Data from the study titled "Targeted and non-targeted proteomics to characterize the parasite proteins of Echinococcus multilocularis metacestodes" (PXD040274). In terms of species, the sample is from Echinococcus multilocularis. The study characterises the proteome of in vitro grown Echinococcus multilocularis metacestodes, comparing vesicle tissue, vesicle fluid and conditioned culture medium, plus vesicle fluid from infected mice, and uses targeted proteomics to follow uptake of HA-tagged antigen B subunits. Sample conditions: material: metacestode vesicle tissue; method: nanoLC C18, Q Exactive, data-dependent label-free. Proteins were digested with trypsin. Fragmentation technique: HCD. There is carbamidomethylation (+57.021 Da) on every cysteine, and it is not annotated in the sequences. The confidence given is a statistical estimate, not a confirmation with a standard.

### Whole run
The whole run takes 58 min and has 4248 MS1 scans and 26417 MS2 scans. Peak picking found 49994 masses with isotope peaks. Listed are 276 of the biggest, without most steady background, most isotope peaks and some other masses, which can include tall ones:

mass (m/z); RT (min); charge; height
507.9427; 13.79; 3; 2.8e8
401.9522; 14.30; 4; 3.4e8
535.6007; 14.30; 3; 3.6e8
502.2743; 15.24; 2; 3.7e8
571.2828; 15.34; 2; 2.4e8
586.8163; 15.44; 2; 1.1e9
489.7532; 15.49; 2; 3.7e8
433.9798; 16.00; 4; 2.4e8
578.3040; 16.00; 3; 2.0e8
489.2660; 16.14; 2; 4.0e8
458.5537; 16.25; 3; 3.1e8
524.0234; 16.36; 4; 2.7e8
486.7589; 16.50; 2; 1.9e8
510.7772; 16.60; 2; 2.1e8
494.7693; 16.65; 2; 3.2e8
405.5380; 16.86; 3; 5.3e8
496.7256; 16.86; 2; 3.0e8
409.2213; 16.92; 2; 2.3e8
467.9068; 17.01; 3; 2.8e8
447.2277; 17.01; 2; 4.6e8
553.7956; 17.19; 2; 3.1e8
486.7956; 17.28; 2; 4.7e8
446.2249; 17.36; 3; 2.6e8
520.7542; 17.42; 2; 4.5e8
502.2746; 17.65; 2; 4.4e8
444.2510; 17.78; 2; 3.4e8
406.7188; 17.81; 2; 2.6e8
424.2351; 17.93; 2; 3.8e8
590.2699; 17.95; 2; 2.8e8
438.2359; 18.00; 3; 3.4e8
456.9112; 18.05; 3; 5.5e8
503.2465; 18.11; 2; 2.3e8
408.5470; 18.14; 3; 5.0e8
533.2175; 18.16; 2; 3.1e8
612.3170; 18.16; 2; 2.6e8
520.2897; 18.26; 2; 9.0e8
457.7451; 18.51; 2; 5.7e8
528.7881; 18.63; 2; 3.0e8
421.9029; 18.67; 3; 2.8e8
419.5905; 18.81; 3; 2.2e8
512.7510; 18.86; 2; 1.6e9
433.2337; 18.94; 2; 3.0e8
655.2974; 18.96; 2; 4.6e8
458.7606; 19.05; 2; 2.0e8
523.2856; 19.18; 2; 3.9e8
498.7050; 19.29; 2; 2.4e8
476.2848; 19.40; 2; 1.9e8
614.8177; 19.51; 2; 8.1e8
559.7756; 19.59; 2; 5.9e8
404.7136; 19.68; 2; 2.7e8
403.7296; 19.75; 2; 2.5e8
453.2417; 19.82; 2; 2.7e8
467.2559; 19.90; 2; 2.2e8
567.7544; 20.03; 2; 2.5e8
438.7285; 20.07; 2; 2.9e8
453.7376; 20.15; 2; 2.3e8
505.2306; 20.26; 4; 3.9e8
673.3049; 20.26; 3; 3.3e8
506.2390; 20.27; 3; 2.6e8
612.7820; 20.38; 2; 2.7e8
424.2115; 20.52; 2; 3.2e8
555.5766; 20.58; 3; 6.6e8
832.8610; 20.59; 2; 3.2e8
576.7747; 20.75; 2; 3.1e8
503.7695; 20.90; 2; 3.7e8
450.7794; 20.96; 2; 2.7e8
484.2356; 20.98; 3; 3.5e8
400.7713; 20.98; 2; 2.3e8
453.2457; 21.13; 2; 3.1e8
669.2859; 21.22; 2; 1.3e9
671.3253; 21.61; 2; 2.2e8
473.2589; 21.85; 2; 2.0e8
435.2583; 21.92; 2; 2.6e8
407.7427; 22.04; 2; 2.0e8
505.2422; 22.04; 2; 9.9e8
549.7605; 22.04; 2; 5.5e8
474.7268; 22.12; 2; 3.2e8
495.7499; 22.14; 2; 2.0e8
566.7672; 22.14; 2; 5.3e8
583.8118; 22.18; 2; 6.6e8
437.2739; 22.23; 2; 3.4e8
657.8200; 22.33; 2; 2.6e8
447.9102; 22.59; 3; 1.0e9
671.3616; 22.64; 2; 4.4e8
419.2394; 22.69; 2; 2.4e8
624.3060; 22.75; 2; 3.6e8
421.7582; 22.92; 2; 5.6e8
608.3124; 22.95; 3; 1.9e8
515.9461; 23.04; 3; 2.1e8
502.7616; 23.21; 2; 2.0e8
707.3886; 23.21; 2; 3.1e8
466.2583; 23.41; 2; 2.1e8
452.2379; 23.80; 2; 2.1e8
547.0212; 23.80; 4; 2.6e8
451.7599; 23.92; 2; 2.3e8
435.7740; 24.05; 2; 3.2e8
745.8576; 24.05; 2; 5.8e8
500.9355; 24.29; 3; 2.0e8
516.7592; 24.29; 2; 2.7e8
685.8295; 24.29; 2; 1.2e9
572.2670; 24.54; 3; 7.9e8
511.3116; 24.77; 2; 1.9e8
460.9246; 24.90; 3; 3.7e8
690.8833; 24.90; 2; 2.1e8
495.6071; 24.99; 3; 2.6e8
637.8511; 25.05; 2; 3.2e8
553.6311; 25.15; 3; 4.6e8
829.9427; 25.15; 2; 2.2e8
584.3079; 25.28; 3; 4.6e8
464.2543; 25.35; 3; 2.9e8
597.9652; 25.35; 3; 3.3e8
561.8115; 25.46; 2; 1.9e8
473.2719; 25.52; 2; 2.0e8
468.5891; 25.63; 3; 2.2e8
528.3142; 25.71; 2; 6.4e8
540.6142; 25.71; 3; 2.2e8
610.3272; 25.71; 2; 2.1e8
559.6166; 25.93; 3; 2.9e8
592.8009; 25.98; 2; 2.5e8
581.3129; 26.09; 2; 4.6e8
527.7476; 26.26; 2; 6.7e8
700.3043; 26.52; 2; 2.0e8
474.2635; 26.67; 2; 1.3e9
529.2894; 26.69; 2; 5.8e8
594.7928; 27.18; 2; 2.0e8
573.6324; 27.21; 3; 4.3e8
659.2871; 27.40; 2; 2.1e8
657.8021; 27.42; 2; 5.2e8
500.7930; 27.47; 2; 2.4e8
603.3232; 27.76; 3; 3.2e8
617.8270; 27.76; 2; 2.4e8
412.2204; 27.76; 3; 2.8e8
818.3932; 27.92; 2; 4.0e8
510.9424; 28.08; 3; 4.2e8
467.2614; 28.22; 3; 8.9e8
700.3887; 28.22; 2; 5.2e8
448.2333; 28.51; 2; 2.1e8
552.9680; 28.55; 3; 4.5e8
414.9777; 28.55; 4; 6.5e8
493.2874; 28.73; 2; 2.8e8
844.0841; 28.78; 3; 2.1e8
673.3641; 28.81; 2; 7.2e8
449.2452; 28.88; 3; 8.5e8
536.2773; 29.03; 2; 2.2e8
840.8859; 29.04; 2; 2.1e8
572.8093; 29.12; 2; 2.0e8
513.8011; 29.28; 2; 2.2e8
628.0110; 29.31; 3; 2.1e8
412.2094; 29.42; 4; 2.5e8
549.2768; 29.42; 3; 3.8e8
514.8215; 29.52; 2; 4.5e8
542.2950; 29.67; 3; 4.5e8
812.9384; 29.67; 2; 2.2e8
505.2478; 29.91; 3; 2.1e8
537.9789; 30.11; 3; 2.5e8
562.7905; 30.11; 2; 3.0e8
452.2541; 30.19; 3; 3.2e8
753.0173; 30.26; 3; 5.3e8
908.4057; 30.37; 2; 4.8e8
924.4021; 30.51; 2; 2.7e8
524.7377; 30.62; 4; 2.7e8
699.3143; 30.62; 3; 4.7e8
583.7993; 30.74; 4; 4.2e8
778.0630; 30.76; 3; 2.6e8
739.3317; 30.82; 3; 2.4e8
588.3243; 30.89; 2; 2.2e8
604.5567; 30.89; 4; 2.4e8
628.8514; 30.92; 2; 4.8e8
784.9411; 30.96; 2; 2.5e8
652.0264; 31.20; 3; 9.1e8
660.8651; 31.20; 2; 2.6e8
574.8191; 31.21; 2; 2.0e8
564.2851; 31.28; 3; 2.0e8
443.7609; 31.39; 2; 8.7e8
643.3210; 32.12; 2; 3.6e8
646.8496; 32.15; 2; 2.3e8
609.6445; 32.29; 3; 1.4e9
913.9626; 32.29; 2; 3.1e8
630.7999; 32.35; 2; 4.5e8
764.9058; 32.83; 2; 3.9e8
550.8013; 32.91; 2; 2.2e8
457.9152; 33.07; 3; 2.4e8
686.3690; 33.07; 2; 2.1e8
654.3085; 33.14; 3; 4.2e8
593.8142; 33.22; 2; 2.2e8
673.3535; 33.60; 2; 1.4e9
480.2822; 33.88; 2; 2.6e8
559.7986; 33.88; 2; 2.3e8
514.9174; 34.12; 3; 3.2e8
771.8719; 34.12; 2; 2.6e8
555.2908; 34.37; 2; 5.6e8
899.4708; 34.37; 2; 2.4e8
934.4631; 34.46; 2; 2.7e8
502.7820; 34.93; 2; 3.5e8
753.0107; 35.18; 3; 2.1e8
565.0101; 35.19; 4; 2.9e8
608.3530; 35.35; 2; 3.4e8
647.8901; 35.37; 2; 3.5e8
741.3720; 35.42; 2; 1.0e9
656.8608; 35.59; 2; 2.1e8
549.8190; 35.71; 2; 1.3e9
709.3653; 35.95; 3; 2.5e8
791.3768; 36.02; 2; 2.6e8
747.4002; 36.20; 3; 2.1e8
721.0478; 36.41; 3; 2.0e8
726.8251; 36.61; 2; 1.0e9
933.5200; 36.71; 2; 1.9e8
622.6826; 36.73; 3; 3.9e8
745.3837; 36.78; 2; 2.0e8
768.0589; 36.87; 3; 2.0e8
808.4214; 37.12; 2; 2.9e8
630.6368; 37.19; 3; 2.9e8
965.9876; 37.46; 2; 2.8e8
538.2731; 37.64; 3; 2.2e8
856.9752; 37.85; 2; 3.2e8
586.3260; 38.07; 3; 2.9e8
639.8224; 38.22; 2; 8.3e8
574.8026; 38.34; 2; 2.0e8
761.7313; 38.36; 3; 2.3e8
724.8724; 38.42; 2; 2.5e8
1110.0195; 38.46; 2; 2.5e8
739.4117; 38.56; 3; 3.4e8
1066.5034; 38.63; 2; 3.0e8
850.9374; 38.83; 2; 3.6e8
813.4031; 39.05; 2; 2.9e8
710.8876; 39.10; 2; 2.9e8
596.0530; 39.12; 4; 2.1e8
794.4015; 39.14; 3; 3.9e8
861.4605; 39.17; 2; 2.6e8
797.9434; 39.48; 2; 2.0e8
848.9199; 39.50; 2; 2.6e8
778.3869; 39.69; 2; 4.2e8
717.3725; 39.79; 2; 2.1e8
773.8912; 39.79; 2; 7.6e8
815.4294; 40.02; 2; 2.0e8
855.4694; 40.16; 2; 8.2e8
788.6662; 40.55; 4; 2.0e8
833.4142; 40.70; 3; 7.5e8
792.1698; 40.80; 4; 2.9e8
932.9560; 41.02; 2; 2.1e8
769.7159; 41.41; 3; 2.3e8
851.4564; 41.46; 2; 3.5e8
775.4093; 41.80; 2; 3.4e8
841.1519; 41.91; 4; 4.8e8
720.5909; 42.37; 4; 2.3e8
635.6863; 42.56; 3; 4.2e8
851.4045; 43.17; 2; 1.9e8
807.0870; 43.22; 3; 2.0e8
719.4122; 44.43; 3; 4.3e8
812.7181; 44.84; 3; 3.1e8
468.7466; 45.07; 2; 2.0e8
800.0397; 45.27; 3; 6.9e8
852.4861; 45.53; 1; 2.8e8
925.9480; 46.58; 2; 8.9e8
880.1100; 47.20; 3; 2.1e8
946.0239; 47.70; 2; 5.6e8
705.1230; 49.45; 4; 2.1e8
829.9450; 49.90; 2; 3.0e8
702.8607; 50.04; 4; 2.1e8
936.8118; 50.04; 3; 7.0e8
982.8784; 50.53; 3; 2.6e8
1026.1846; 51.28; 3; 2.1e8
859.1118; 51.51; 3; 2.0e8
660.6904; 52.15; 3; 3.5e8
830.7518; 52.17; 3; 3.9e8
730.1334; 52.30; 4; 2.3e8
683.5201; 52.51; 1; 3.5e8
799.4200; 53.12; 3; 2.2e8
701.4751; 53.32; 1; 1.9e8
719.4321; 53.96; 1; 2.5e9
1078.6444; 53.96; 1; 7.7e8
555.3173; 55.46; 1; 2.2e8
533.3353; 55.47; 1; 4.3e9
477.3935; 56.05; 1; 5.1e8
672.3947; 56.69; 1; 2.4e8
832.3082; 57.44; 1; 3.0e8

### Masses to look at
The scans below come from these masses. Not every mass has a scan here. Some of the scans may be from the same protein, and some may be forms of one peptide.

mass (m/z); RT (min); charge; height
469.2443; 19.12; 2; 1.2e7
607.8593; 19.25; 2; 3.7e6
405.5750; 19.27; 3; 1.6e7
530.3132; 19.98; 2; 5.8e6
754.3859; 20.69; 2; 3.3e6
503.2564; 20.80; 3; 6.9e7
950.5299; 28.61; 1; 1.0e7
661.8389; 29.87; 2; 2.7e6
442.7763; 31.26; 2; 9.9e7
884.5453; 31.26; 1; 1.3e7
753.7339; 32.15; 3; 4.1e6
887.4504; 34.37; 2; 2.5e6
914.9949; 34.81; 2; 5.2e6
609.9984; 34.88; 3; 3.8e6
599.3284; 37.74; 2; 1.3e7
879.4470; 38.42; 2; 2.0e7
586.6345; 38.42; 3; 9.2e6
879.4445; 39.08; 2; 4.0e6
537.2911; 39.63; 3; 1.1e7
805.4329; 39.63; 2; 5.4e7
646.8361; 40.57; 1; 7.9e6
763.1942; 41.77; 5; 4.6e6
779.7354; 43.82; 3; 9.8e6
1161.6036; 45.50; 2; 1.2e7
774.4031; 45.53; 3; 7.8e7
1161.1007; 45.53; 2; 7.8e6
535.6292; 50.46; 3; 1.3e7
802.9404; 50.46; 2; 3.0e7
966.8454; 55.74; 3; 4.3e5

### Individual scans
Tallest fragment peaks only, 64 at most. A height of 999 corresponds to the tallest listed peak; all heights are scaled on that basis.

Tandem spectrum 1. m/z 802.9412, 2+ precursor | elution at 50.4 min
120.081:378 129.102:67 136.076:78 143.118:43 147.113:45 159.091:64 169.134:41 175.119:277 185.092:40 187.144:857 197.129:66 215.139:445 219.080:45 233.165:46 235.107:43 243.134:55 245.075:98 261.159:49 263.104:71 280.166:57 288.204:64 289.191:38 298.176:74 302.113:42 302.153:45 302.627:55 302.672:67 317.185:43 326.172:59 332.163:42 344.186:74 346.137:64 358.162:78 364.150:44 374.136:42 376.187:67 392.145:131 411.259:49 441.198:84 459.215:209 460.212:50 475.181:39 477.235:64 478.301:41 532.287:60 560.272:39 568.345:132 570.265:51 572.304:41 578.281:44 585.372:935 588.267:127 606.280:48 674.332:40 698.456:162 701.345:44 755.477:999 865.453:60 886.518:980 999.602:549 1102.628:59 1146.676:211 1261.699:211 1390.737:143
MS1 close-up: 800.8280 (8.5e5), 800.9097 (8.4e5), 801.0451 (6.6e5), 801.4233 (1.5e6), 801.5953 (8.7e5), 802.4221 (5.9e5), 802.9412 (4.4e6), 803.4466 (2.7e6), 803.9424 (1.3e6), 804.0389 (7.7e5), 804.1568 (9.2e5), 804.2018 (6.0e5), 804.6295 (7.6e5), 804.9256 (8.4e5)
Fragment ions:
F immonium 120.081
y1 175.119
int. PS 185.092
a2 187.144
b2-H2O 197.129
b2 215.139
int. FL-CO 233.165
int. DF-CO 235.107
int. LE 243.134
int. ED 245.075
int. FL 261.159
int. DF 263.104
int. IPS-H2O 280.166
y2 288.204
int. IPS 298.176
int. LMG 302.153
b3-H2O 326.172
int. LED 358.162
int. EDF-H2O 374.136
int. DFL 376.187
int. EDF 392.145
int. IPSI 411.259
b4-H2O 441.198
y5-NH3 568.345
a5 578.281
y5 585.372
b5-H2O 588.267
b5 606.280
y6 698.456
b6-H2O 701.345
y7 755.477
y8 886.518
y9 999.602
y10 1146.676
y11 1261.699
y12 1390.737
Candidates, best first:
1) TLEDFLMGIPSIIR	0.99
Source protein: Lipase maturation factor (EmuJ_000995800, A0A068YFY9)

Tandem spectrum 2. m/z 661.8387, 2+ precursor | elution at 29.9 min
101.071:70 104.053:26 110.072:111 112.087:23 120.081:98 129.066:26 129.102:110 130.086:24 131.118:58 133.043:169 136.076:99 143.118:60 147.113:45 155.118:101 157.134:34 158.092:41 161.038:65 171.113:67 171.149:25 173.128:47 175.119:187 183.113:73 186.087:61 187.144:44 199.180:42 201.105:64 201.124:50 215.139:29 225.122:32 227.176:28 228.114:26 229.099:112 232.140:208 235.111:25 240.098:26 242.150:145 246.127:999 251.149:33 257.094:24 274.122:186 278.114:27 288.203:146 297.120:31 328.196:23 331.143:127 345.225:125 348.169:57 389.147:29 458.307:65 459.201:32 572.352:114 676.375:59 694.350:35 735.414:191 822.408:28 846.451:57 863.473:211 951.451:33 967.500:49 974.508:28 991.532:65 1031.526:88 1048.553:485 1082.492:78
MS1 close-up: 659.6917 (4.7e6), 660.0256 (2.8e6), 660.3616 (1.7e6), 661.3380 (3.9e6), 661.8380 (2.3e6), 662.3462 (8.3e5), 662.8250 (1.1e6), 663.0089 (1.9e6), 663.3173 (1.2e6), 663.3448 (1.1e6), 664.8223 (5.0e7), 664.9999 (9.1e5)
Fragment ions: no ion series assigned
Candidates, best first: not identified

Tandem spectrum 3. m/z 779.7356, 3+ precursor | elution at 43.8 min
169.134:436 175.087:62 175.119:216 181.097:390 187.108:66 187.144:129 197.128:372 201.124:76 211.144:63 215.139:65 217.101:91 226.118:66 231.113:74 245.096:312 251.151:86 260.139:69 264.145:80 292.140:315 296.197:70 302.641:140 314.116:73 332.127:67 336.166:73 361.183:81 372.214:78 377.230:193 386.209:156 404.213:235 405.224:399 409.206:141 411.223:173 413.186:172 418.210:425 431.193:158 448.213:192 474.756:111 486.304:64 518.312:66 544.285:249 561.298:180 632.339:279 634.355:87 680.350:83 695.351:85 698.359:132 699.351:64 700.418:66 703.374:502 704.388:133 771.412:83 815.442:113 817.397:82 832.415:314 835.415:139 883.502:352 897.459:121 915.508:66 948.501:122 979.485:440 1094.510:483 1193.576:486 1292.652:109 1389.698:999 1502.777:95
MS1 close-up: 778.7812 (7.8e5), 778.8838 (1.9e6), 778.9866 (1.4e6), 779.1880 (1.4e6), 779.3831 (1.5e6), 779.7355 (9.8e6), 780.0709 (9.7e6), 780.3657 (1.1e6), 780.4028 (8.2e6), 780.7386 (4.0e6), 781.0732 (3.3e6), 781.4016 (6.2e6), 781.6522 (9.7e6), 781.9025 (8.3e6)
Fragment ions:
int. PV-CO 169.134
y1 175.119
y3++ 181.097
int. SV 187.108
int. PV 197.128
int. LS 201.124
int. IP 211.144
a2 217.101
b2 245.096
int. HL 251.151
int. PGH 292.140
int. PVV 296.197
b3-H2O 314.116
b3 332.127
y3 361.183
int. IPGH 405.224
b8-H2O++ 409.206
int. PVVD 411.223
b4-H2O 413.186
b8++ 418.210
b4 431.193
y4 448.213
b9++ 474.756
b5 544.285
y5 561.298
y6 632.339
b7-CH4SO 634.355
b7-H2O 680.350
y13++ 695.351
b7 698.359
y7 703.374
b8-CH4SO 771.412
b8-H2O 817.397
y8 832.415
b8 835.415
y17++ 897.459
b9 948.501
y9 979.485
y10 1094.510
y11 1193.576
y12 1292.652
y13 1389.698
y14 1502.777
Candidates, best first:
1) M(+15.99)PSVIPGHLPVVDFEAALSGER	0.99
Source protein: Lipase maturation factor (EmuJ_000995800, A0A068YFY9)

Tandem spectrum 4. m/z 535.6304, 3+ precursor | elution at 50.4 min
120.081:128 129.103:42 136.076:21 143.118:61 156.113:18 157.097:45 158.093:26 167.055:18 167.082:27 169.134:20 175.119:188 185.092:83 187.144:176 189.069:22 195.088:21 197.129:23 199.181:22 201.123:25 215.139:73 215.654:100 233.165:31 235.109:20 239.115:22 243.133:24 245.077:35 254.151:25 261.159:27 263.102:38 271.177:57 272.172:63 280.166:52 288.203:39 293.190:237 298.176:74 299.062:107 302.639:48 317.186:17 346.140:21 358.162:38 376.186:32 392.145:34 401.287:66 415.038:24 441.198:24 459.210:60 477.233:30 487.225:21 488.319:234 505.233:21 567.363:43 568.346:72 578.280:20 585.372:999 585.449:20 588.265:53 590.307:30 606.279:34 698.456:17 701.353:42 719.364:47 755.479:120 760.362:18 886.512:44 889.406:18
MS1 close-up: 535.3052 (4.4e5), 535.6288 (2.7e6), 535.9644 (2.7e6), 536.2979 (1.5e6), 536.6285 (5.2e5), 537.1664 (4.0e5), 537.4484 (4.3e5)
Same neutral mass as scan 1, at another charge and at about the same time. Shared peaks include that scan's b2, b5, y1, y2, y5, y6, y7 and y8.
Fragment ions:
F immonium 120.081
int. PS-CO 157.097
y1-NH3 158.093
int. PS-H2O 167.082
y1 175.119
int. PS 185.092
a2 187.144
int. MG 189.069
b2-H2O 197.129
int. SI 201.123
b2 215.139
int. FL-CO 233.165
int. DF-CO 235.109
int. LE 243.133
int. ED 245.077
int. FL 261.159
int. DF 263.102
y2-NH3 271.177
int. IPS-H2O 280.166
y2 288.203
y5++ 293.190
int. IPS 298.176
int. LED 358.162
int. DFL 376.186
int. EDF 392.145
y3 401.287
b4-H2O 441.198
b4 459.210
y4 488.319
int. LEDF 505.233
y5-H2O 567.363
y5-NH3 568.346
a5 578.280
y5 585.372
b5-H2O 588.265
b5 606.279
y6 698.456
b6-H2O 701.353
b6 719.364
y7 755.479
y8 886.512
b8-H2O 889.406
Candidates, best first:
1) TLEDFLMGIPSIIR	0.99
Source protein: Lipase maturation factor (EmuJ_000995800, A0A068YFY9)

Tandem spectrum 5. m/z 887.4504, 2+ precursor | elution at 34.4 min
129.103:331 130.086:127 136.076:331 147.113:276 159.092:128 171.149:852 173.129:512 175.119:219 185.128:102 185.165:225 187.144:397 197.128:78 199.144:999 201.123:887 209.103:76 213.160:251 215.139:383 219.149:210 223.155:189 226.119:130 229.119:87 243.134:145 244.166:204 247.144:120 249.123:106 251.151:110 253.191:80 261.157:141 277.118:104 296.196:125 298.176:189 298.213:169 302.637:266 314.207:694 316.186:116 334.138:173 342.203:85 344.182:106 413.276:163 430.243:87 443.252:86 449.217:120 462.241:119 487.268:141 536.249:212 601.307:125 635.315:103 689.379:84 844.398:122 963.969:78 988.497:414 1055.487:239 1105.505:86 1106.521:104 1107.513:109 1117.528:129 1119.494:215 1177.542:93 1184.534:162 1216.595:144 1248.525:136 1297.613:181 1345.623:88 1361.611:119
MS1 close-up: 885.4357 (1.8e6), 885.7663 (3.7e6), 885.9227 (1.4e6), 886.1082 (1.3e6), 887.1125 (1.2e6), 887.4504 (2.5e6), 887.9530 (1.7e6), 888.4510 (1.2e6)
Fragment ions:
y1-H2O 129.103
y1-NH3 130.086
y1 147.113
W immonium 159.092
a2 173.129
b2 201.123
b3-H2O 296.196
b3 314.207
int. VLE 342.203
b4 413.276
y3 430.243
y4 487.268
y5 601.307
y7 844.398
y10-CH4SO 1055.487
y10 1119.494
y11-CH4SO 1184.534
y11 1248.525
y12-CH4SO 1297.613
y12 1361.611
Candidates, best first:
1) TVLVLEGAM(+15.99)NENGPWK	0.90
Source protein: Lipase maturation factor (EmuJ_000995800, A0A068YFY9)

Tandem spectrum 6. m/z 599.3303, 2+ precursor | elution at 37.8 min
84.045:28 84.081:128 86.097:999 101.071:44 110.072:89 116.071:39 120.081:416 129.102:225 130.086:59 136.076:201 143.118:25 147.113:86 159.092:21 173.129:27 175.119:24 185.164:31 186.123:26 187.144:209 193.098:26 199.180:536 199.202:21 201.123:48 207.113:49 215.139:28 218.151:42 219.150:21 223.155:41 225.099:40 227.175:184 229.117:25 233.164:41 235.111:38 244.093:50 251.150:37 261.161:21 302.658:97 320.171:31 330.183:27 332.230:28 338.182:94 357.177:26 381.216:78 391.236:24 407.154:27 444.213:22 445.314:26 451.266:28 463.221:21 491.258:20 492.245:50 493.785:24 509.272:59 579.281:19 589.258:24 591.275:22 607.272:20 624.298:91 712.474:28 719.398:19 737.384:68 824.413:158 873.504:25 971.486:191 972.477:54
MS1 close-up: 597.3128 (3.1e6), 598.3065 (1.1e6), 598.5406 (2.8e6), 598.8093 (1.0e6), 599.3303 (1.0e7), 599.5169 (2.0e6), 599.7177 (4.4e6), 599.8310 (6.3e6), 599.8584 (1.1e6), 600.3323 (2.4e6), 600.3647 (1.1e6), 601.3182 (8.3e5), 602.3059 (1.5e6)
Fragment ions:
Q-NH3 immonium 84.045
K-NH3 immonium 84.081
L/I immonium 86.097
Q immonium 101.071
F immonium 120.081
y1-H2O 129.102
y1-NH3 130.086
Y immonium 136.076
y1 147.113
a2 199.180
y2-NH3 201.123
y2 218.151
b2 227.175
int. LD 229.117
int. LF-CO 233.164
int. DQ 244.093
int. LF 261.161
int. LDQ 357.177
y3 381.216
int. DQY 407.154
int. SLDQ 444.213
int. FSLD 463.221
y4-H2O 491.258
y4-NH3 492.245
y4 509.272
y5-NH3 607.272
y5 624.298
y6 737.384
y7 824.413
y8 971.486
Candidates, best first:
1) LLFSLDQYAK	0.99
Source protein: Epidermal growth factor receptor substrate (A0A068Y125)

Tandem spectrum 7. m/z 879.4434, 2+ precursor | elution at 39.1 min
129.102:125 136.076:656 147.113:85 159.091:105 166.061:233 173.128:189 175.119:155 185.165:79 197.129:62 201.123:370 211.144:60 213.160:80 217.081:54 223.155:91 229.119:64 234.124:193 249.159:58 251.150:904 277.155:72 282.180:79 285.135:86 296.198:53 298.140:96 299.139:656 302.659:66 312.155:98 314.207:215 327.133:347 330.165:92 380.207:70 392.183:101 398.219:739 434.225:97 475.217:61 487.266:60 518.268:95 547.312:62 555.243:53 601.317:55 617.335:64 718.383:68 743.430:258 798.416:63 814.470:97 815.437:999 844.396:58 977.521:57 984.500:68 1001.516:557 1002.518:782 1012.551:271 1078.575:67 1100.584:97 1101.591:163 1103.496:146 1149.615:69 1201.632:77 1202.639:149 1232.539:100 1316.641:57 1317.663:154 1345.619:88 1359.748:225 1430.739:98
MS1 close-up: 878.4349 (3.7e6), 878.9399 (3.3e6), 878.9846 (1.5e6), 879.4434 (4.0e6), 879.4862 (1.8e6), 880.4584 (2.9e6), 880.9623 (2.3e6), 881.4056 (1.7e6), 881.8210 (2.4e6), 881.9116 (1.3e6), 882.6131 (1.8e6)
Compared with scan 5, this peptide measures about 16.01 Da lighter. Recurring here: scan 5's b2, b3, y1, y4 and y7. Shifted by that mass: that scan's y10 to 1103.496, y12 to 1345.619.
Fragment ions:
y1-H2O 129.102
y1 147.113
W immonium 159.091
a2 173.128
b2 201.123
b3-H2O 296.198
b3 314.207
y4 487.266
y7 844.396
y10 1103.496
y11 1232.539
y12 1345.619
Candidates, best first:
1) TVLVLEGAMNENGPWK	0.90
Source protein: Lipase maturation factor (EmuJ_000995800, A0A068YFY9)
Likely co-fragmented peptide: IHFPLATYAPVISAEK, 2+, precursor 878.99. Ions: b2 251.150, b3 398.219, y4 434.225, y5 547.312, y7 743.430, y8 814.470, y10 1078.575, y11 1149.615, y13 1359.748

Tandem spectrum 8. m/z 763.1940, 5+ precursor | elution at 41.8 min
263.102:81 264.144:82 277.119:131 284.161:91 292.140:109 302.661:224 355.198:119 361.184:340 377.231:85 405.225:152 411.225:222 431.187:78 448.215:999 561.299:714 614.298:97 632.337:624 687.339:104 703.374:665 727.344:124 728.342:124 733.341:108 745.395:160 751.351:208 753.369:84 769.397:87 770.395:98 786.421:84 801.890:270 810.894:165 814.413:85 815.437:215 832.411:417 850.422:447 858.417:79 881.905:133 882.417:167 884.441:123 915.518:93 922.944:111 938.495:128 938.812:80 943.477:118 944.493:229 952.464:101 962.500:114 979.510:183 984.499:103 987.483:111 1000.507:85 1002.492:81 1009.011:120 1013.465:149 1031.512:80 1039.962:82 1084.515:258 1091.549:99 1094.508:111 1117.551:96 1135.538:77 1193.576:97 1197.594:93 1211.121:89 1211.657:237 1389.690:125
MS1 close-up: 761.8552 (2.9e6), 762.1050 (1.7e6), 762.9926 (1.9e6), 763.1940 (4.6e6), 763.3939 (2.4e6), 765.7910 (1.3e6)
Fragment ions:
int. DF 263.102
int. FE 277.119
int. VPS 284.161
int. PGH 292.140
int. PEK 355.198
y3 361.184
int. IPGH 405.225
int. PVVD 411.225
y4-NH3 431.187
y4 448.215
y5 561.299
b5 614.298
y6 632.337
int. PVVDFE 687.339
y7 703.374
b6-H2O 733.341
b6 751.351
b14-H2O++ 801.890
b14++ 810.894
y8-H2O 814.413
y8 832.411
b7 850.422
b17-H2O++ 943.477
b26+++ 944.493
b17++ 952.464
b18-NH3++ 1000.507
b18++ 1009.011
y10 1094.508
b10-H2O 1117.551
b10 1135.538
y11 1193.576
b22++ 1211.121
y13 1389.690
Candidates, best first:
1) ELSFHHVPSTPEKMPSVIPGHLPVVDFEAALSGER via the M+2 peak	0.99
Source protein: Lipase maturation factor (EmuJ_000995800, A0A068YFY9)

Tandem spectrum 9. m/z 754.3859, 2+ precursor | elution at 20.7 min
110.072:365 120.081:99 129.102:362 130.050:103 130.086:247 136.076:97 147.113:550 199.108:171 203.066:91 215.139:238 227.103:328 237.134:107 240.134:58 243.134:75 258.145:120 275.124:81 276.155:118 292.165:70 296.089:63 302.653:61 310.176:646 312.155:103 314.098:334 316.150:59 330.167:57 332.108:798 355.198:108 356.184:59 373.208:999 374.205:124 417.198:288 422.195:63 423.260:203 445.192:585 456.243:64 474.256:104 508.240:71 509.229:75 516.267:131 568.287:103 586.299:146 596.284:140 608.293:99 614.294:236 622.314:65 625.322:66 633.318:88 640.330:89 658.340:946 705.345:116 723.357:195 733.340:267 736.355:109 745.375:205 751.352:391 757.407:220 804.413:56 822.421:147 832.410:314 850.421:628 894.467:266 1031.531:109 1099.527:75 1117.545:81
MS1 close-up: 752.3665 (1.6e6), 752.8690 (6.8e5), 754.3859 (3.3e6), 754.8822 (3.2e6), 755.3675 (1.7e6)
Fragment ions:
H immonium 110.072
F immonium 120.081
y1-H2O 129.102
y1-NH3 130.086
y1 147.113
int. TP 199.108
a2 215.139
int. PE 227.103
int. HV 237.134
b2 243.134
y2-H2O 258.145
int. HH 275.124
y2 276.155
b3-H2O 312.155
b3 330.167
y3-H2O 355.198
y3-NH3 356.184
y3 373.208
int. FHH 422.195
y4-H2O 456.243
y4 474.256
int. SFHH 509.229
y9++ 516.267
a5 586.299
b5-H2O 596.284
b5 614.294
y11++ 633.318
y6-H2O 640.330
y6 658.340
a6 723.357
b6-H2O 733.340
precursor-H2O++ 745.375
b6 751.352
y7 757.407
a7 822.421
b7-H2O 832.410
b7 850.421
y8 894.467
y9 1031.531
b10-H2O 1117.545
Candidates, best first:
1) ELSFHHVPSTPEK	0.90
Source protein: Lipase maturation factor (EmuJ_000995800, A0A068YFY9)

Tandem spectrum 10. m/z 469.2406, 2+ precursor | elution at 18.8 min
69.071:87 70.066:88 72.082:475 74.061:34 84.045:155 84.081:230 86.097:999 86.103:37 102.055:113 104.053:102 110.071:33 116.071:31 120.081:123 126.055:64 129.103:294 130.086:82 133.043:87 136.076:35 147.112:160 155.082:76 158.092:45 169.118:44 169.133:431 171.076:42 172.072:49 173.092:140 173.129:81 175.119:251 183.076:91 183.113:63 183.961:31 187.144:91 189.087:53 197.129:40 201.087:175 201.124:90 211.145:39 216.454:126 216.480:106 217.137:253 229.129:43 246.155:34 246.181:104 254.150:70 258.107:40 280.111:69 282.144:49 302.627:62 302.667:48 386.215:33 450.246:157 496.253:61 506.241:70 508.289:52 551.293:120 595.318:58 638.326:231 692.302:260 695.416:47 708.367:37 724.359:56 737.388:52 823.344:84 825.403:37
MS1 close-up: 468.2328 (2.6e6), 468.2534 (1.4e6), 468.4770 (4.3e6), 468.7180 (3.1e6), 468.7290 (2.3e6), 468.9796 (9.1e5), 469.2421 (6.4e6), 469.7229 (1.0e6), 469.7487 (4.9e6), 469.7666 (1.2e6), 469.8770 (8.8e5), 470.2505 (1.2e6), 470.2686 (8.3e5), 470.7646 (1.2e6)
Fragment ions:
V immonium 72.082
T immonium 74.061
E-H2O immonium 84.045
a1 102.055
F immonium 120.081
y1-NH3 158.092
a2 173.092
y1 175.119
b2-H2O 183.076
b2 201.087
y2-NH3 229.129
y2 246.155
b3-H2O 282.144
y4 450.246
y5 551.293
y6 638.326
y7 737.388
Candidates, best first:
1) EAVSTGFAR	0.99
Source protein: Lipase maturation factor (EmuJ_000995800, A0A068YFY9)

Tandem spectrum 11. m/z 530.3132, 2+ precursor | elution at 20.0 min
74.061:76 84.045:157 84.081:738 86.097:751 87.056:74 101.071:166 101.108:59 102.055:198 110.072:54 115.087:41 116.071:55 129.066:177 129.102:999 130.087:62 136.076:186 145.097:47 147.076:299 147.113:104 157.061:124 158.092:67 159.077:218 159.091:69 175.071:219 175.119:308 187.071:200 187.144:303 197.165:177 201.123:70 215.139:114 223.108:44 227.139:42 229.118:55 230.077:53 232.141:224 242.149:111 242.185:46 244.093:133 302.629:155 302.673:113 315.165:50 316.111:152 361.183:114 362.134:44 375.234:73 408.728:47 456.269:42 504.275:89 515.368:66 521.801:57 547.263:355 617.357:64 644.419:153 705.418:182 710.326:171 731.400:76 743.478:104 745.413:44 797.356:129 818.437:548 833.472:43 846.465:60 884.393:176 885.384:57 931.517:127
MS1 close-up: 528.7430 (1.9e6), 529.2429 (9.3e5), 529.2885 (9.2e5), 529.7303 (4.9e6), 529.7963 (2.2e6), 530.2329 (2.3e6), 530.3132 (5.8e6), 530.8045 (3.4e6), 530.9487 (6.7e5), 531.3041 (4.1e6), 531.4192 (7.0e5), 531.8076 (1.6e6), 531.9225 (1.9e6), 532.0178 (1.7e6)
Fragment ions:
E-H2O immonium 84.045
K-NH3 immonium 84.081
L/I immonium 86.097
N immonium 87.056
a1 101.108
E immonium 102.055
y1-NH3 158.092
y1 175.119
b2 242.185
int. ISN 315.165
y3 375.234
y4 504.275
precursor-NH3++ 521.801
y5 617.357
y6 731.400
y7 818.437
y8 931.517
Candidates, best first:
1) KISNLESIR	0.99
Source protein: Epidermal growth factor receptor substrate (A0A068Y125)

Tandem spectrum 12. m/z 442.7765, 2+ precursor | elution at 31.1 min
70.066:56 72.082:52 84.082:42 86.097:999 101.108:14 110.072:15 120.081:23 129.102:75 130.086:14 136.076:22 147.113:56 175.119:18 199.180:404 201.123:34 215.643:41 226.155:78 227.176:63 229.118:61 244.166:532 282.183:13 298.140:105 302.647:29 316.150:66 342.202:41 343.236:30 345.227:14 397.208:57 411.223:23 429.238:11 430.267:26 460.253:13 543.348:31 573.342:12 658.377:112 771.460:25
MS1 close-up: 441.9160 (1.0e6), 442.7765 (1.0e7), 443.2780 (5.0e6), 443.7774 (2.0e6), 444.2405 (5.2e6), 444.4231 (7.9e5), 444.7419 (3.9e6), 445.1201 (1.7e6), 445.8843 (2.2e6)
Fragment ions:
P immonium 70.066
V immonium 72.082
K-NH3 immonium 84.082
L/I immonium 86.097
K immonium 101.108
y1-H2O 129.102
y1-NH3 130.086
y1 147.113
a2 199.180
int. LS 201.123
y2-H2O 226.155
b2 227.176
int. LD 229.118
y2 244.166
int. DLS-H2O 298.140
int. DLS 316.150
b3 342.202
y3 343.236
int. LDLS 429.238
y4 430.267
y5 543.348
y6 658.377
y7 771.460
Candidates, best first:
1) LLDLSVPK	0.98
Source protein: Lipase maturation factor (EmuJ_000995800, A0A068YFY9)

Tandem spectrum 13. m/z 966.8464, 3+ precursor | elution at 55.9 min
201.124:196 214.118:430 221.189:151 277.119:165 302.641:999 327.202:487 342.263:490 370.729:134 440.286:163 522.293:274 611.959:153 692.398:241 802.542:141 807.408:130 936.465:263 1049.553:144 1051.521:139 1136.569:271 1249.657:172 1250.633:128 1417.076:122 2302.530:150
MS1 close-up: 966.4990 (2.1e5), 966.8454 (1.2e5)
Fragment ions: no ion series assigned
Candidates, best first: none found

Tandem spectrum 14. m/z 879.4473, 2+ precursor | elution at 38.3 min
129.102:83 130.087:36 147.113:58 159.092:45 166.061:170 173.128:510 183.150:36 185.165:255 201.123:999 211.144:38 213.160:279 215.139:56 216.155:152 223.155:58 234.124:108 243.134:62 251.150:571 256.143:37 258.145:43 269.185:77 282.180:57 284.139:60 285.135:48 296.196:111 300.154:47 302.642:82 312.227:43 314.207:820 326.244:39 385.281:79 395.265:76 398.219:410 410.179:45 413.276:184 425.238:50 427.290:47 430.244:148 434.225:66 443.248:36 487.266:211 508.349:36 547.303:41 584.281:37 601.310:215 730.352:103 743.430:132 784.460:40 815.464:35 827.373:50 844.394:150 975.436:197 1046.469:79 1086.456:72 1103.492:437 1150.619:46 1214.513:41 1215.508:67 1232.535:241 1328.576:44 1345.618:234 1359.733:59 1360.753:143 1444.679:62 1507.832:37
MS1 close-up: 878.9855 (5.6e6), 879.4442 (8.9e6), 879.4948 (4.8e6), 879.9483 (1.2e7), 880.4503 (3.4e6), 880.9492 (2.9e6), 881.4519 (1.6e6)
The same precursor as scan 7. Shared peaks include that scan's b2, b3, y1, y4, y7, y10, y11 and y12.
Fragment ions:
y1-H2O 129.102
y1-NH3 130.087
y1 147.113
W immonium 159.092
a2 173.128
int. VL-CO 185.165
b2 201.123
int. VL 213.160
int. LE-CO 215.139
int. LE 243.134
int. PW-CO 256.143
int. PW 284.139
b3-H2O 296.196
int. LEG 300.154
int. VLV 312.227
b3 314.207
int. LVL 326.244
a4 385.281
b4-H2O 395.265
b4 413.276
y3 430.244
y4 487.266
b5-H2O 508.349
y5-NH3 584.281
y5 601.310
y6 730.352
y7-NH3 827.373
y7 844.394
y8 975.436
y9 1046.469
y10-NH3 1086.456
y10 1103.492
y11-NH3 1215.508
y11 1232.535
y12 1345.618
y13 1444.679
Candidates, best first:
1) TVLVLEGAMNENGPWK	0.99
Source protein: Lipase maturation factor (EmuJ_000995800, A0A068YFY9)

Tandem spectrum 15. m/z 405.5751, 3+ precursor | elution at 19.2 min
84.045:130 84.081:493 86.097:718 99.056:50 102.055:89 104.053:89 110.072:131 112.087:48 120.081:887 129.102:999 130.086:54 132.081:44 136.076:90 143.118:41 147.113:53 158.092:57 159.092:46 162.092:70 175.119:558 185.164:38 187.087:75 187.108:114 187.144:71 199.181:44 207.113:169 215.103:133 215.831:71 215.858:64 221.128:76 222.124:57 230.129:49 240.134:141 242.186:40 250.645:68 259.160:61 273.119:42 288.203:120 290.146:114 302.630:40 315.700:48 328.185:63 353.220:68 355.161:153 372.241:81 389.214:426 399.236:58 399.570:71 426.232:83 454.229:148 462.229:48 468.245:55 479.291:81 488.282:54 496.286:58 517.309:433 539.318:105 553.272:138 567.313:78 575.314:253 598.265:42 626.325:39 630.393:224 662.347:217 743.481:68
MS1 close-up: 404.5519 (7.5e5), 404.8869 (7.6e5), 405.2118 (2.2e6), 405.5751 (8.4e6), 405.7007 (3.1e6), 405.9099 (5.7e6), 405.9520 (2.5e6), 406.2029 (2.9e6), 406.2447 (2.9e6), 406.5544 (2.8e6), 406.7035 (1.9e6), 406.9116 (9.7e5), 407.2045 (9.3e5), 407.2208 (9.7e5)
Fragment ions:
E-H2O immonium 84.045
K-NH3 immonium 84.081
L/I immonium 86.097
a1 102.055
R-NH3 immonium 112.087
y1-NH3 158.092
y1 175.119
b3++ 187.087
int. DV-CO 187.108
int. DV 215.103
b2-H2O 240.134
int. LK 242.186
y4-NH3++ 250.645
y4++ 259.160
y2-NH3 273.119
y2 290.146
y5++ 315.700
int. DVL 328.185
b3-H2O 355.161
y6++ 372.241
y3 389.214
precursor-H2O+++ 399.570
b4-H2O 454.229
y8++ 479.291
y4 517.309
b5-H2O 567.313
y5 630.393
y6 743.481
Candidates, best first:
1) EKDVLLKVDR	0.99
Source protein: Lipase maturation factor (EmuJ_000995800, A0A068YFY9)

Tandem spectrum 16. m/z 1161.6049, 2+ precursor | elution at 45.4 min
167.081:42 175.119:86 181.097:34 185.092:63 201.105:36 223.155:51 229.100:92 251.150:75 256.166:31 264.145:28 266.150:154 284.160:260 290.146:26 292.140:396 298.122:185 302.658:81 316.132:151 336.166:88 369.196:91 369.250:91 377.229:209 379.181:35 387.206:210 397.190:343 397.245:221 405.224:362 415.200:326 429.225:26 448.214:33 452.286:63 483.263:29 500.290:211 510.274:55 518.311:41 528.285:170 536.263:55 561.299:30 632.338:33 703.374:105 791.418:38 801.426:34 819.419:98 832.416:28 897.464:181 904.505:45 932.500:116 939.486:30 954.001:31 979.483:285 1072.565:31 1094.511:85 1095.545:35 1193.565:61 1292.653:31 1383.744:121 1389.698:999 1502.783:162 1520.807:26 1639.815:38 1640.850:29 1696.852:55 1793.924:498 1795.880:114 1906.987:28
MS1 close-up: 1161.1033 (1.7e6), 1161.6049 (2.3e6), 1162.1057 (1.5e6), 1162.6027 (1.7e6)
Fragment ions:
int. PS-H2O 167.081
y1 175.119
int. PS 185.092
a2 201.105
int. HL-CO 223.155
b2 229.100
int. HL 251.150
int. AAL 256.166
int. PSV-H2O 266.150
int. PSV 284.160
int. PGH 292.140
b3-H2O 298.122
b3 316.132
a4 387.206
b4-H2O 397.190
int. PSVI 397.245
int. IPGH 405.224
b4 415.200
y4 448.214
a5 500.290
b5-H2O 510.274
b5 528.285
y5 561.299
y6 632.338
y7 703.374
a8 791.418
b8 819.419
y8 832.416
y17++ 897.464
a9 904.505
b9 932.500
y18++ 954.001
y9 979.483
y10 1094.511
y11 1193.565
y12 1292.653
y13 1389.698
y14 1502.783
y16 1696.852
y17 1793.924
y18 1906.987
Candidates, best first:
1) MPSVIPGHLPVVDFEAALSGER via the M+1 peak	0.99
Source protein: Lipase maturation factor (EmuJ_000995800, A0A068YFY9)

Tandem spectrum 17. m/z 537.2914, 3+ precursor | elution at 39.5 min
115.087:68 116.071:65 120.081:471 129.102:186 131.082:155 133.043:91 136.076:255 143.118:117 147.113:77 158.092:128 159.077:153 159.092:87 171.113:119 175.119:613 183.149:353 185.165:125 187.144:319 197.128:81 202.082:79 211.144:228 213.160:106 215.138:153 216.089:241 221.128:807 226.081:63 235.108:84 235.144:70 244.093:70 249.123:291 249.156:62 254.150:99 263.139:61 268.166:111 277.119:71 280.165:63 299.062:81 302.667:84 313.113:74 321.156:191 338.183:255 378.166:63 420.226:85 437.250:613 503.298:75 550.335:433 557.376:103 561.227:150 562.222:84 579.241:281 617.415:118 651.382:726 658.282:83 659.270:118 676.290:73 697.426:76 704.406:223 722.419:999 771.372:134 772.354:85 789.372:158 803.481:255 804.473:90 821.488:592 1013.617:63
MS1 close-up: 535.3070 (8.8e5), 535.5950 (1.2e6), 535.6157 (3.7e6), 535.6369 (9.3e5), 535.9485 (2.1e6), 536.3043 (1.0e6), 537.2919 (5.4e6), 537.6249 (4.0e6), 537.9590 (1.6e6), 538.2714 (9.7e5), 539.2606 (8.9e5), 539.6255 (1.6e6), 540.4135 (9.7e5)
Fragment ions:
F immonium 120.081
Y immonium 136.076
int. VA-CO 143.118
y1-NH3 158.092
int. VA 171.113
y1 175.119
int. PI-CO 183.149
int. IV-CO 185.165
int. TL-CO 187.144
int. TL-H2O 197.128
int. NS 202.082
int. PI 211.144
int. IV 213.160
int. TL 215.138
a2 221.128
int. EN-H2O 226.081
int. VY-CO 235.144
int. EN 244.093
b2 249.123
int. VY 263.139
int. FE 277.119
y2-NH3 321.156
y2 338.183
b3 378.166
y3-NH3 420.226
y3 437.250
y4 550.335
b5-H2O 561.227
b5 579.241
y5 651.382
b6-H2O 658.282
b6-NH3 659.270
b6 676.290
y6-H2O 704.406
y6 722.419
b7-H2O 771.372
b7-NH3 772.354
b7 789.372
y7-H2O 803.481
y7 821.488
y9-H2O 1013.617
Candidates, best first:
1) TFENSPIVATLVYR	0.99
Source protein: Lipase maturation factor (EmuJ_000995800, A0A068YFY9)

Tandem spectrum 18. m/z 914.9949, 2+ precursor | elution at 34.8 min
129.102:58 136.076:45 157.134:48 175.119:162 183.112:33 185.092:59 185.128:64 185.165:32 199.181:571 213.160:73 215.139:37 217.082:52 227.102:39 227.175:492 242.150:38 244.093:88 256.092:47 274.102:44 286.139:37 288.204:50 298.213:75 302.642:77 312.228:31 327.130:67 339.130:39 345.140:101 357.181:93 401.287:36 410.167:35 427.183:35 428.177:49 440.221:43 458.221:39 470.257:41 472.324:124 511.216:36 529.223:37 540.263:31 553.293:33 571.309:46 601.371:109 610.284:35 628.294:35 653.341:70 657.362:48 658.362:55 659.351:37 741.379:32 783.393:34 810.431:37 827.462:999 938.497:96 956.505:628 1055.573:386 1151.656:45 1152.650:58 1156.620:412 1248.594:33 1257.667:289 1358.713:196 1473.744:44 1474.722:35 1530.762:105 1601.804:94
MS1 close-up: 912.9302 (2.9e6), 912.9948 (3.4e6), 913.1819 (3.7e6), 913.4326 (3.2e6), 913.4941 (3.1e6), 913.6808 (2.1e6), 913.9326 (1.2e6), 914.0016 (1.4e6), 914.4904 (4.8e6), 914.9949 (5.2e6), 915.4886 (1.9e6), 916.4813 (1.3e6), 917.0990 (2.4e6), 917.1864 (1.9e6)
Fragment ions:
int. LA-CO 157.134
y1 175.119
int. LA 185.128
a2 199.181
int. DT 217.082
int. EP 227.102
b2 227.175
int. LAG 242.150
int. AGD 244.093
int. GDT-H2O 256.092
int. GDT 274.102
y2 288.204
b3 298.213
int. AGDT 345.140
y3 401.287
int. PEEA 427.183
b5 470.257
y4 472.324
int. PEEAL 540.263
b6-H2O 553.293
b6 571.309
y5 601.371
y7-NH3 810.431
y7 827.462
y8-H2O 938.497
y8 956.505
y9 1055.573
y10 1156.620
y11 1257.667
y12 1358.713
y13 1473.744
y14 1530.762
y15 1601.804
Candidates, best first:
1) LLAGDTTTVEPEEALIR via the M+1 peak	0.99
Source protein: Epidermal growth factor receptor substrate (A0A068Y125)

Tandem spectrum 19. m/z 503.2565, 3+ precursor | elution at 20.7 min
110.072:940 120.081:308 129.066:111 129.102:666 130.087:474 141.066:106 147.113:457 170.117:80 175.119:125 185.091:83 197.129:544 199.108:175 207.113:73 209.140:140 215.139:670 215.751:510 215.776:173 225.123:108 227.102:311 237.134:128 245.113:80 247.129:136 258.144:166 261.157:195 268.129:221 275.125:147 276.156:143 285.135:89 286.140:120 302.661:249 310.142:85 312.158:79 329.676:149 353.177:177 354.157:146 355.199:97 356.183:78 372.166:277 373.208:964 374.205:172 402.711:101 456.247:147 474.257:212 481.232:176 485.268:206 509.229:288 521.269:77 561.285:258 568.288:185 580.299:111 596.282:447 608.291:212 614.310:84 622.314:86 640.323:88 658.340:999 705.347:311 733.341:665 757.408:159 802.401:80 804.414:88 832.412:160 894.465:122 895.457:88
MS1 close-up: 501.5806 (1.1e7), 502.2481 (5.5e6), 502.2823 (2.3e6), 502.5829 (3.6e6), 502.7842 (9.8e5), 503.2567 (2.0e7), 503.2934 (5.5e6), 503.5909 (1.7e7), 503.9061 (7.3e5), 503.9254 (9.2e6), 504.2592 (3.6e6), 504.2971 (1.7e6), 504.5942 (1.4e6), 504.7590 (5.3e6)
The same neutral mass as scan 9, at another charge and at about the same time. Recurring here: scan 9's y1, y2, y3, y4, y6, y7 and y8.
Fragment ions:
H immonium 110.072
F immonium 120.081
y1-H2O 129.102
y1-NH3 130.087
y1 147.113
int. PS 185.091
int. VP 197.129
int. TP 199.108
int. HV-CO 209.140
a2 215.139
b2-H2O 225.123
int. PE 227.102
int. HV 237.134
int. HH-CO 247.129
y2-H2O 258.144
int. PST-H2O 268.129
int. HH 275.125
y2 276.156
int. FH 285.135
int. PST 286.140
b3-H2O 312.158
y6++ 329.676
int. SFH-H2O 354.157
y3-H2O 355.199
y3-NH3 356.183
int. SFH 372.166
y3 373.208
y4-H2O 456.247
y4 474.257
int. SFHH 509.229
y5 561.285
b10++ 568.288
b5-H2O 596.282
y6-H2O 640.323
y6 658.340
b6-H2O 733.341
y7 757.408
b7-H2O 832.412
y8 894.465
Candidates, best first:
1) ELSFHHVPSTPEK	0.99
Source protein: Lipase maturation factor (EmuJ_000995800, A0A068YFY9)

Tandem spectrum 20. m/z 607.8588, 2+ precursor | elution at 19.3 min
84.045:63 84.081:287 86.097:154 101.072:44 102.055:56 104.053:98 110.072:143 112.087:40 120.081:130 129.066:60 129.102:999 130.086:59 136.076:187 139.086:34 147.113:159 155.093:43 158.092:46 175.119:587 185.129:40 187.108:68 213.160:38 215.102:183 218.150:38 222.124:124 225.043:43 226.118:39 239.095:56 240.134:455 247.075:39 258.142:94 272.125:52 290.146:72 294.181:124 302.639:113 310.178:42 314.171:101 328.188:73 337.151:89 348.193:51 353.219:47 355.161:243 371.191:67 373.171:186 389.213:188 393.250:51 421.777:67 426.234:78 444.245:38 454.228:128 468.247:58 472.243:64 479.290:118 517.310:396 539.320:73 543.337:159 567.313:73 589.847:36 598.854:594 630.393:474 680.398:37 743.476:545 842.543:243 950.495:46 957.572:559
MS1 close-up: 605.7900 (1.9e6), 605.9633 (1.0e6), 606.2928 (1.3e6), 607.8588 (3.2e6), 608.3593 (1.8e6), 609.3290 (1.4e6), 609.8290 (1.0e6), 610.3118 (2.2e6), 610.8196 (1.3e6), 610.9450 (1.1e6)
Same neutral mass as scan 15, at another charge and at about the same time. Shared peaks include scan 15's y1, y2, y3, y4, y5, y6 and y8++.
Fragment ions:
E-H2O immonium 84.045
K-NH3 immonium 84.081
L/I immonium 86.097
a1 102.055
R-NH3 immonium 112.087
y1-NH3 158.092
y1 175.119
int. DV-CO 187.108
int. VL 213.160
int. DV 215.102
b2-H2O 240.134
b2 258.142
y2 290.146
int. DVL 328.188
b3-H2O 355.161
b3 373.171
y3 389.213
y7++ 421.777
a4 444.245
b4-H2O 454.228
b4 472.243
y8++ 479.290
y4 517.310
y9++ 543.337
b5-H2O 567.313
precursor-H2O++ 598.854
y5 630.393
b6-H2O 680.398
y6 743.476
y7 842.543
y8 957.572
Candidates, best first:
1) EKDVLLKVDR	0.99
Source protein: Lipase maturation factor (EmuJ_000995800, A0A068YFY9)

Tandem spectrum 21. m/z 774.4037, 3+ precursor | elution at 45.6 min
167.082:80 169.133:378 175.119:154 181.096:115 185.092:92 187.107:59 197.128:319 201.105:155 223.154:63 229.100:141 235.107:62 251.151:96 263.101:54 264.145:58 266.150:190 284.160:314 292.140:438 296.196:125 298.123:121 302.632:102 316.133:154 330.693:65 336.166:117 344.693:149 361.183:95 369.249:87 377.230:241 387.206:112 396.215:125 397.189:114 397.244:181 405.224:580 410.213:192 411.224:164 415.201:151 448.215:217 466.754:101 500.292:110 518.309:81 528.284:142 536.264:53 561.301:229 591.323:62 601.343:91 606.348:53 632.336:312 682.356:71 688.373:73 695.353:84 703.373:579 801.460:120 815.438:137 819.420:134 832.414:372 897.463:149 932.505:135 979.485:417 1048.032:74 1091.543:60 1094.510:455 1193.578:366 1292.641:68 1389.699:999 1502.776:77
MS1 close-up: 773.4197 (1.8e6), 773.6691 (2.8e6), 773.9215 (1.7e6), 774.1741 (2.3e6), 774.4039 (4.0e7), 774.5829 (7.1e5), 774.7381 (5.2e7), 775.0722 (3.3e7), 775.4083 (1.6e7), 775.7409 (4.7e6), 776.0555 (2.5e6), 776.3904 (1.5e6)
Relative to scan 3, the neutral mass is about 16.00 Da lighter. The peaks in common include that scan's y9, y10, y11, y12, y13, y13++, y14 and y17++. Moved by the same mass: that scan's b2 to 229.100, b3 to 316.133, b4 to 415.201, b5 to 528.284, b7 to 682.356.
Fragment ions:
int. PS-H2O 167.082
int. PV-CO 169.133
y1 175.119
y3++ 181.096
int. PS 185.092
int. SV 187.107
int. PV 197.128
a2 201.105
int. HL-CO 223.154
b2 229.100
int. DF-CO 235.107
int. HL 251.151
int. DF 263.101
int. PSV-H2O 266.150
int. PSV 284.160
int. PGH 292.140
int. PVV 296.196
b3-H2O 298.123
b3 316.133
y3 361.183
a4 387.206
b4-H2O 397.189
int. PSVI 397.244
int. IPGH 405.224
b8++ 410.213
int. PVVD 411.224
b4 415.201
y4 448.215
b9++ 466.754
a5 500.292
b5 528.284
y5 561.301
int. PGHLPV 601.343
y6 632.336
b7 682.356
y13++ 695.353
y7 703.373
b8 819.420
y8 832.414
y17++ 897.463
b9 932.505
y9 979.485
y10 1094.510
y11 1193.578
y12 1292.641
y13 1389.699
y14 1502.776
Candidates, best first:
1) MPSVIPGHLPVVDFEAALSGER	0.99
Source protein: Lipase maturation factor (EmuJ_000995800, A0A068YFY9)

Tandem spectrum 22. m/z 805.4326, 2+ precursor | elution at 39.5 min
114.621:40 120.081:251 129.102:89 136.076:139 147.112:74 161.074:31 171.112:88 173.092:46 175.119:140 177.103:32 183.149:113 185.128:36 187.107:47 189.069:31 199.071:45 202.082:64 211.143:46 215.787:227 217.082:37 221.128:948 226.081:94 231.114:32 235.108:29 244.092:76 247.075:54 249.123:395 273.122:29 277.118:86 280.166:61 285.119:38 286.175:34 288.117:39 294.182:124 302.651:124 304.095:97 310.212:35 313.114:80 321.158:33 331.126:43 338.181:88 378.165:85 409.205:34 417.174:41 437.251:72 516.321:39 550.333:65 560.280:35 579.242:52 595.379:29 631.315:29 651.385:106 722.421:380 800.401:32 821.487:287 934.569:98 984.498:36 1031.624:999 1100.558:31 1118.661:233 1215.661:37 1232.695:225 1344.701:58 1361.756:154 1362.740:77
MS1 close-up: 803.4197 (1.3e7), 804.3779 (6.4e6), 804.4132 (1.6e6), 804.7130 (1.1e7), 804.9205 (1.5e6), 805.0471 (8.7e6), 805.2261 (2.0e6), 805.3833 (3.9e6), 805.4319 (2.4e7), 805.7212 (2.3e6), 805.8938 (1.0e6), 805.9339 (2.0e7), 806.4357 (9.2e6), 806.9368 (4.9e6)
Same neutral mass as scan 17, at another charge and at about the same time. Recurring here: scan 17's b5, y1, y2, y3, y4, y5, y6 and y7.
Fragment ions:
F immonium 120.081
Y immonium 136.076
int. VA 171.112
int. AT 173.092
y1 175.119
int. PI-CO 183.149
int. NS 202.082
int. PI 211.143
a2 221.128
int. EN-H2O 226.081
b2-H2O 231.114
int. EN 244.092
b2 249.123
int. FE 277.118
int. ATL 286.175
int. PIV 310.212
int. ENS-H2O 313.114
y2-NH3 321.158
int. ENS 331.126
y2 338.181
b3 378.165
y3 437.251
y9++ 516.321
y4 550.333
b5 579.242
int. PIVATL 595.379
y5 651.385
y6 722.421
y7 821.487
y8 934.569
y9 1031.624
y10 1118.661
y11-NH3 1215.661
y11 1232.695
y12-NH3 1344.701
y12 1361.756
Candidates, best first:
1) TFENSPIVATLVYR	0.99
Source protein: Lipase maturation factor (EmuJ_000995800, A0A068YFY9)

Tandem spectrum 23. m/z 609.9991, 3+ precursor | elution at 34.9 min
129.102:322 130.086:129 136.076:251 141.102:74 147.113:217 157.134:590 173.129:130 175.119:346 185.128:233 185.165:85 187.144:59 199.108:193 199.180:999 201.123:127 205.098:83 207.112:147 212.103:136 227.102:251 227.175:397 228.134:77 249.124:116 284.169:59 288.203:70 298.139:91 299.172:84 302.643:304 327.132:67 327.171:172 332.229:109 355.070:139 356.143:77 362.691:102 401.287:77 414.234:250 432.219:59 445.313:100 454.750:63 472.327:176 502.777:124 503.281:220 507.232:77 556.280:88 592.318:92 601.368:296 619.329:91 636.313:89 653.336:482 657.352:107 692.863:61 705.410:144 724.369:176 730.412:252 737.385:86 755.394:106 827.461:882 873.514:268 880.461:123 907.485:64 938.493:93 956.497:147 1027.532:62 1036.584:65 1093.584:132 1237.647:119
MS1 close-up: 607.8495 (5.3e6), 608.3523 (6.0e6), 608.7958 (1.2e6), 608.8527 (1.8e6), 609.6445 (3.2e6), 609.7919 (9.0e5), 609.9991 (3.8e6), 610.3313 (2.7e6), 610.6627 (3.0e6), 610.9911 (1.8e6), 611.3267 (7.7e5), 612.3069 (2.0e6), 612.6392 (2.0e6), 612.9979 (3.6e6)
Fragment ions:
y1 175.119
a2 199.180
b2 227.175
y2 288.203
int. EPE 356.143
y3 401.287
y7++ 414.234
y4 472.327
y5 601.368
y6 730.412
b8-H2O 755.394
y7 827.461
y8-H2O 938.493
y8 956.497
Candidates, best first:
1) LLAGDTTTVEPEEALIR	0.90
Source protein: Epidermal growth factor receptor substrate (A0A068Y125)
Likely co-fragmented peptide: AINPEAGFFGVAPGTNHK, 3+, precursor 609.64. Ions: y1 147.113, b2 185.128, b3 299.172, y5 556.280, y6 653.336, y7 724.369, y9 880.461, y10 1027.532

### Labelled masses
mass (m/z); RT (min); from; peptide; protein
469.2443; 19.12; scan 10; EAVSTGFAR; Lipase maturation factor (A0A068YFY9)
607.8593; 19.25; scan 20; EKDVLLKVDR; Lipase maturation factor (A0A068YFY9)
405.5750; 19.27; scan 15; EKDVLLKVDR; Lipase maturation factor (A0A068YFY9)
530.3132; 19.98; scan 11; KISNLESIR; Epidermal growth factor receptor substrate (A0A068Y125)
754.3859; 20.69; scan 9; ELSFHHVPSTPEK; Lipase maturation factor (A0A068YFY9)
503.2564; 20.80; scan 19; ELSFHHVPSTPEK; Lipase maturation factor (A0A068YFY9)
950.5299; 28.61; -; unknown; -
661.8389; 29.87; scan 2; unknown; -
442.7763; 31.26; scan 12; LLDLSVPK; Lipase maturation factor (A0A068YFY9)
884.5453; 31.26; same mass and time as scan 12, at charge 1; LLDLSVPK; Lipase maturation factor (A0A068YFY9)
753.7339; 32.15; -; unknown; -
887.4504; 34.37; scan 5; TVLVLEGAM(+15.99)NENGPWK; Lipase maturation factor (A0A068YFY9)
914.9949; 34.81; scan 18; LLAGDTTTVEPEEALIR via the M+1 peak; Epidermal growth factor receptor substrate (A0A068Y125)
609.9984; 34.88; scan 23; LLAGDTTTVEPEEALIR; Epidermal growth factor receptor substrate (A0A068Y125)
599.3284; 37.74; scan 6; LLFSLDQYAK; Epidermal growth factor receptor substrate (A0A068Y125)
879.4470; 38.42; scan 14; TVLVLEGAMNENGPWK; Lipase maturation factor (A0A068YFY9)
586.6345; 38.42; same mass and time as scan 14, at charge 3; TVLVLEGAMNENGPWK; Lipase maturation factor (A0A068YFY9)
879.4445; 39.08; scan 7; TVLVLEGAMNENGPWK; Lipase maturation factor (A0A068YFY9)
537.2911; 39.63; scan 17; TFENSPIVATLVYR; Lipase maturation factor (A0A068YFY9)
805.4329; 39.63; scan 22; TFENSPIVATLVYR; Lipase maturation factor (A0A068YFY9)
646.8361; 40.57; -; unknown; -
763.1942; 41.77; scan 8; ELSFHHVPSTPEKMPSVIPGHLPVVDFEAALSGER via the M+2 peak; Lipase maturation factor (A0A068YFY9)
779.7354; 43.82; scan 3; M(+15.99)PSVIPGHLPVVDFEAALSGER; Lipase maturation factor (A0A068YFY9)
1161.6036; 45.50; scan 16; MPSVIPGHLPVVDFEAALSGER via the M+1 peak; Lipase maturation factor (A0A068YFY9)
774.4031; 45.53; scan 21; MPSVIPGHLPVVDFEAALSGER; Lipase maturation factor (A0A068YFY9)
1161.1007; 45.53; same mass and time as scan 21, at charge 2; MPSVIPGHLPVVDFEAALSGER; Lipase maturation factor (A0A068YFY9)
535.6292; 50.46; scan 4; TLEDFLMGIPSIIR; Lipase maturation factor (A0A068YFY9)
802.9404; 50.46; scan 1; TLEDFLMGIPSIIR; Lipase maturation factor (A0A068YFY9)
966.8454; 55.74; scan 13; unknown; -

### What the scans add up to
- Scans 1, 3, 4, 5, 7, 8, 9, 10, 12, 14, 15, 16, 17, 19, 20, 21 and 22: 9 peptides of Lipase maturation factor (EmuJ_000995800, A0A068YFY9). These scans cover residues 39-60, 161-169, 426-435 and 438-502 of its 621 residues.
- Scans 6, 11, 18 and 23: 3 peptides of Epidermal growth factor receptor substrate (A0A068Y125). These scans cover residues 420-428 and 431-457 of its 749 residues.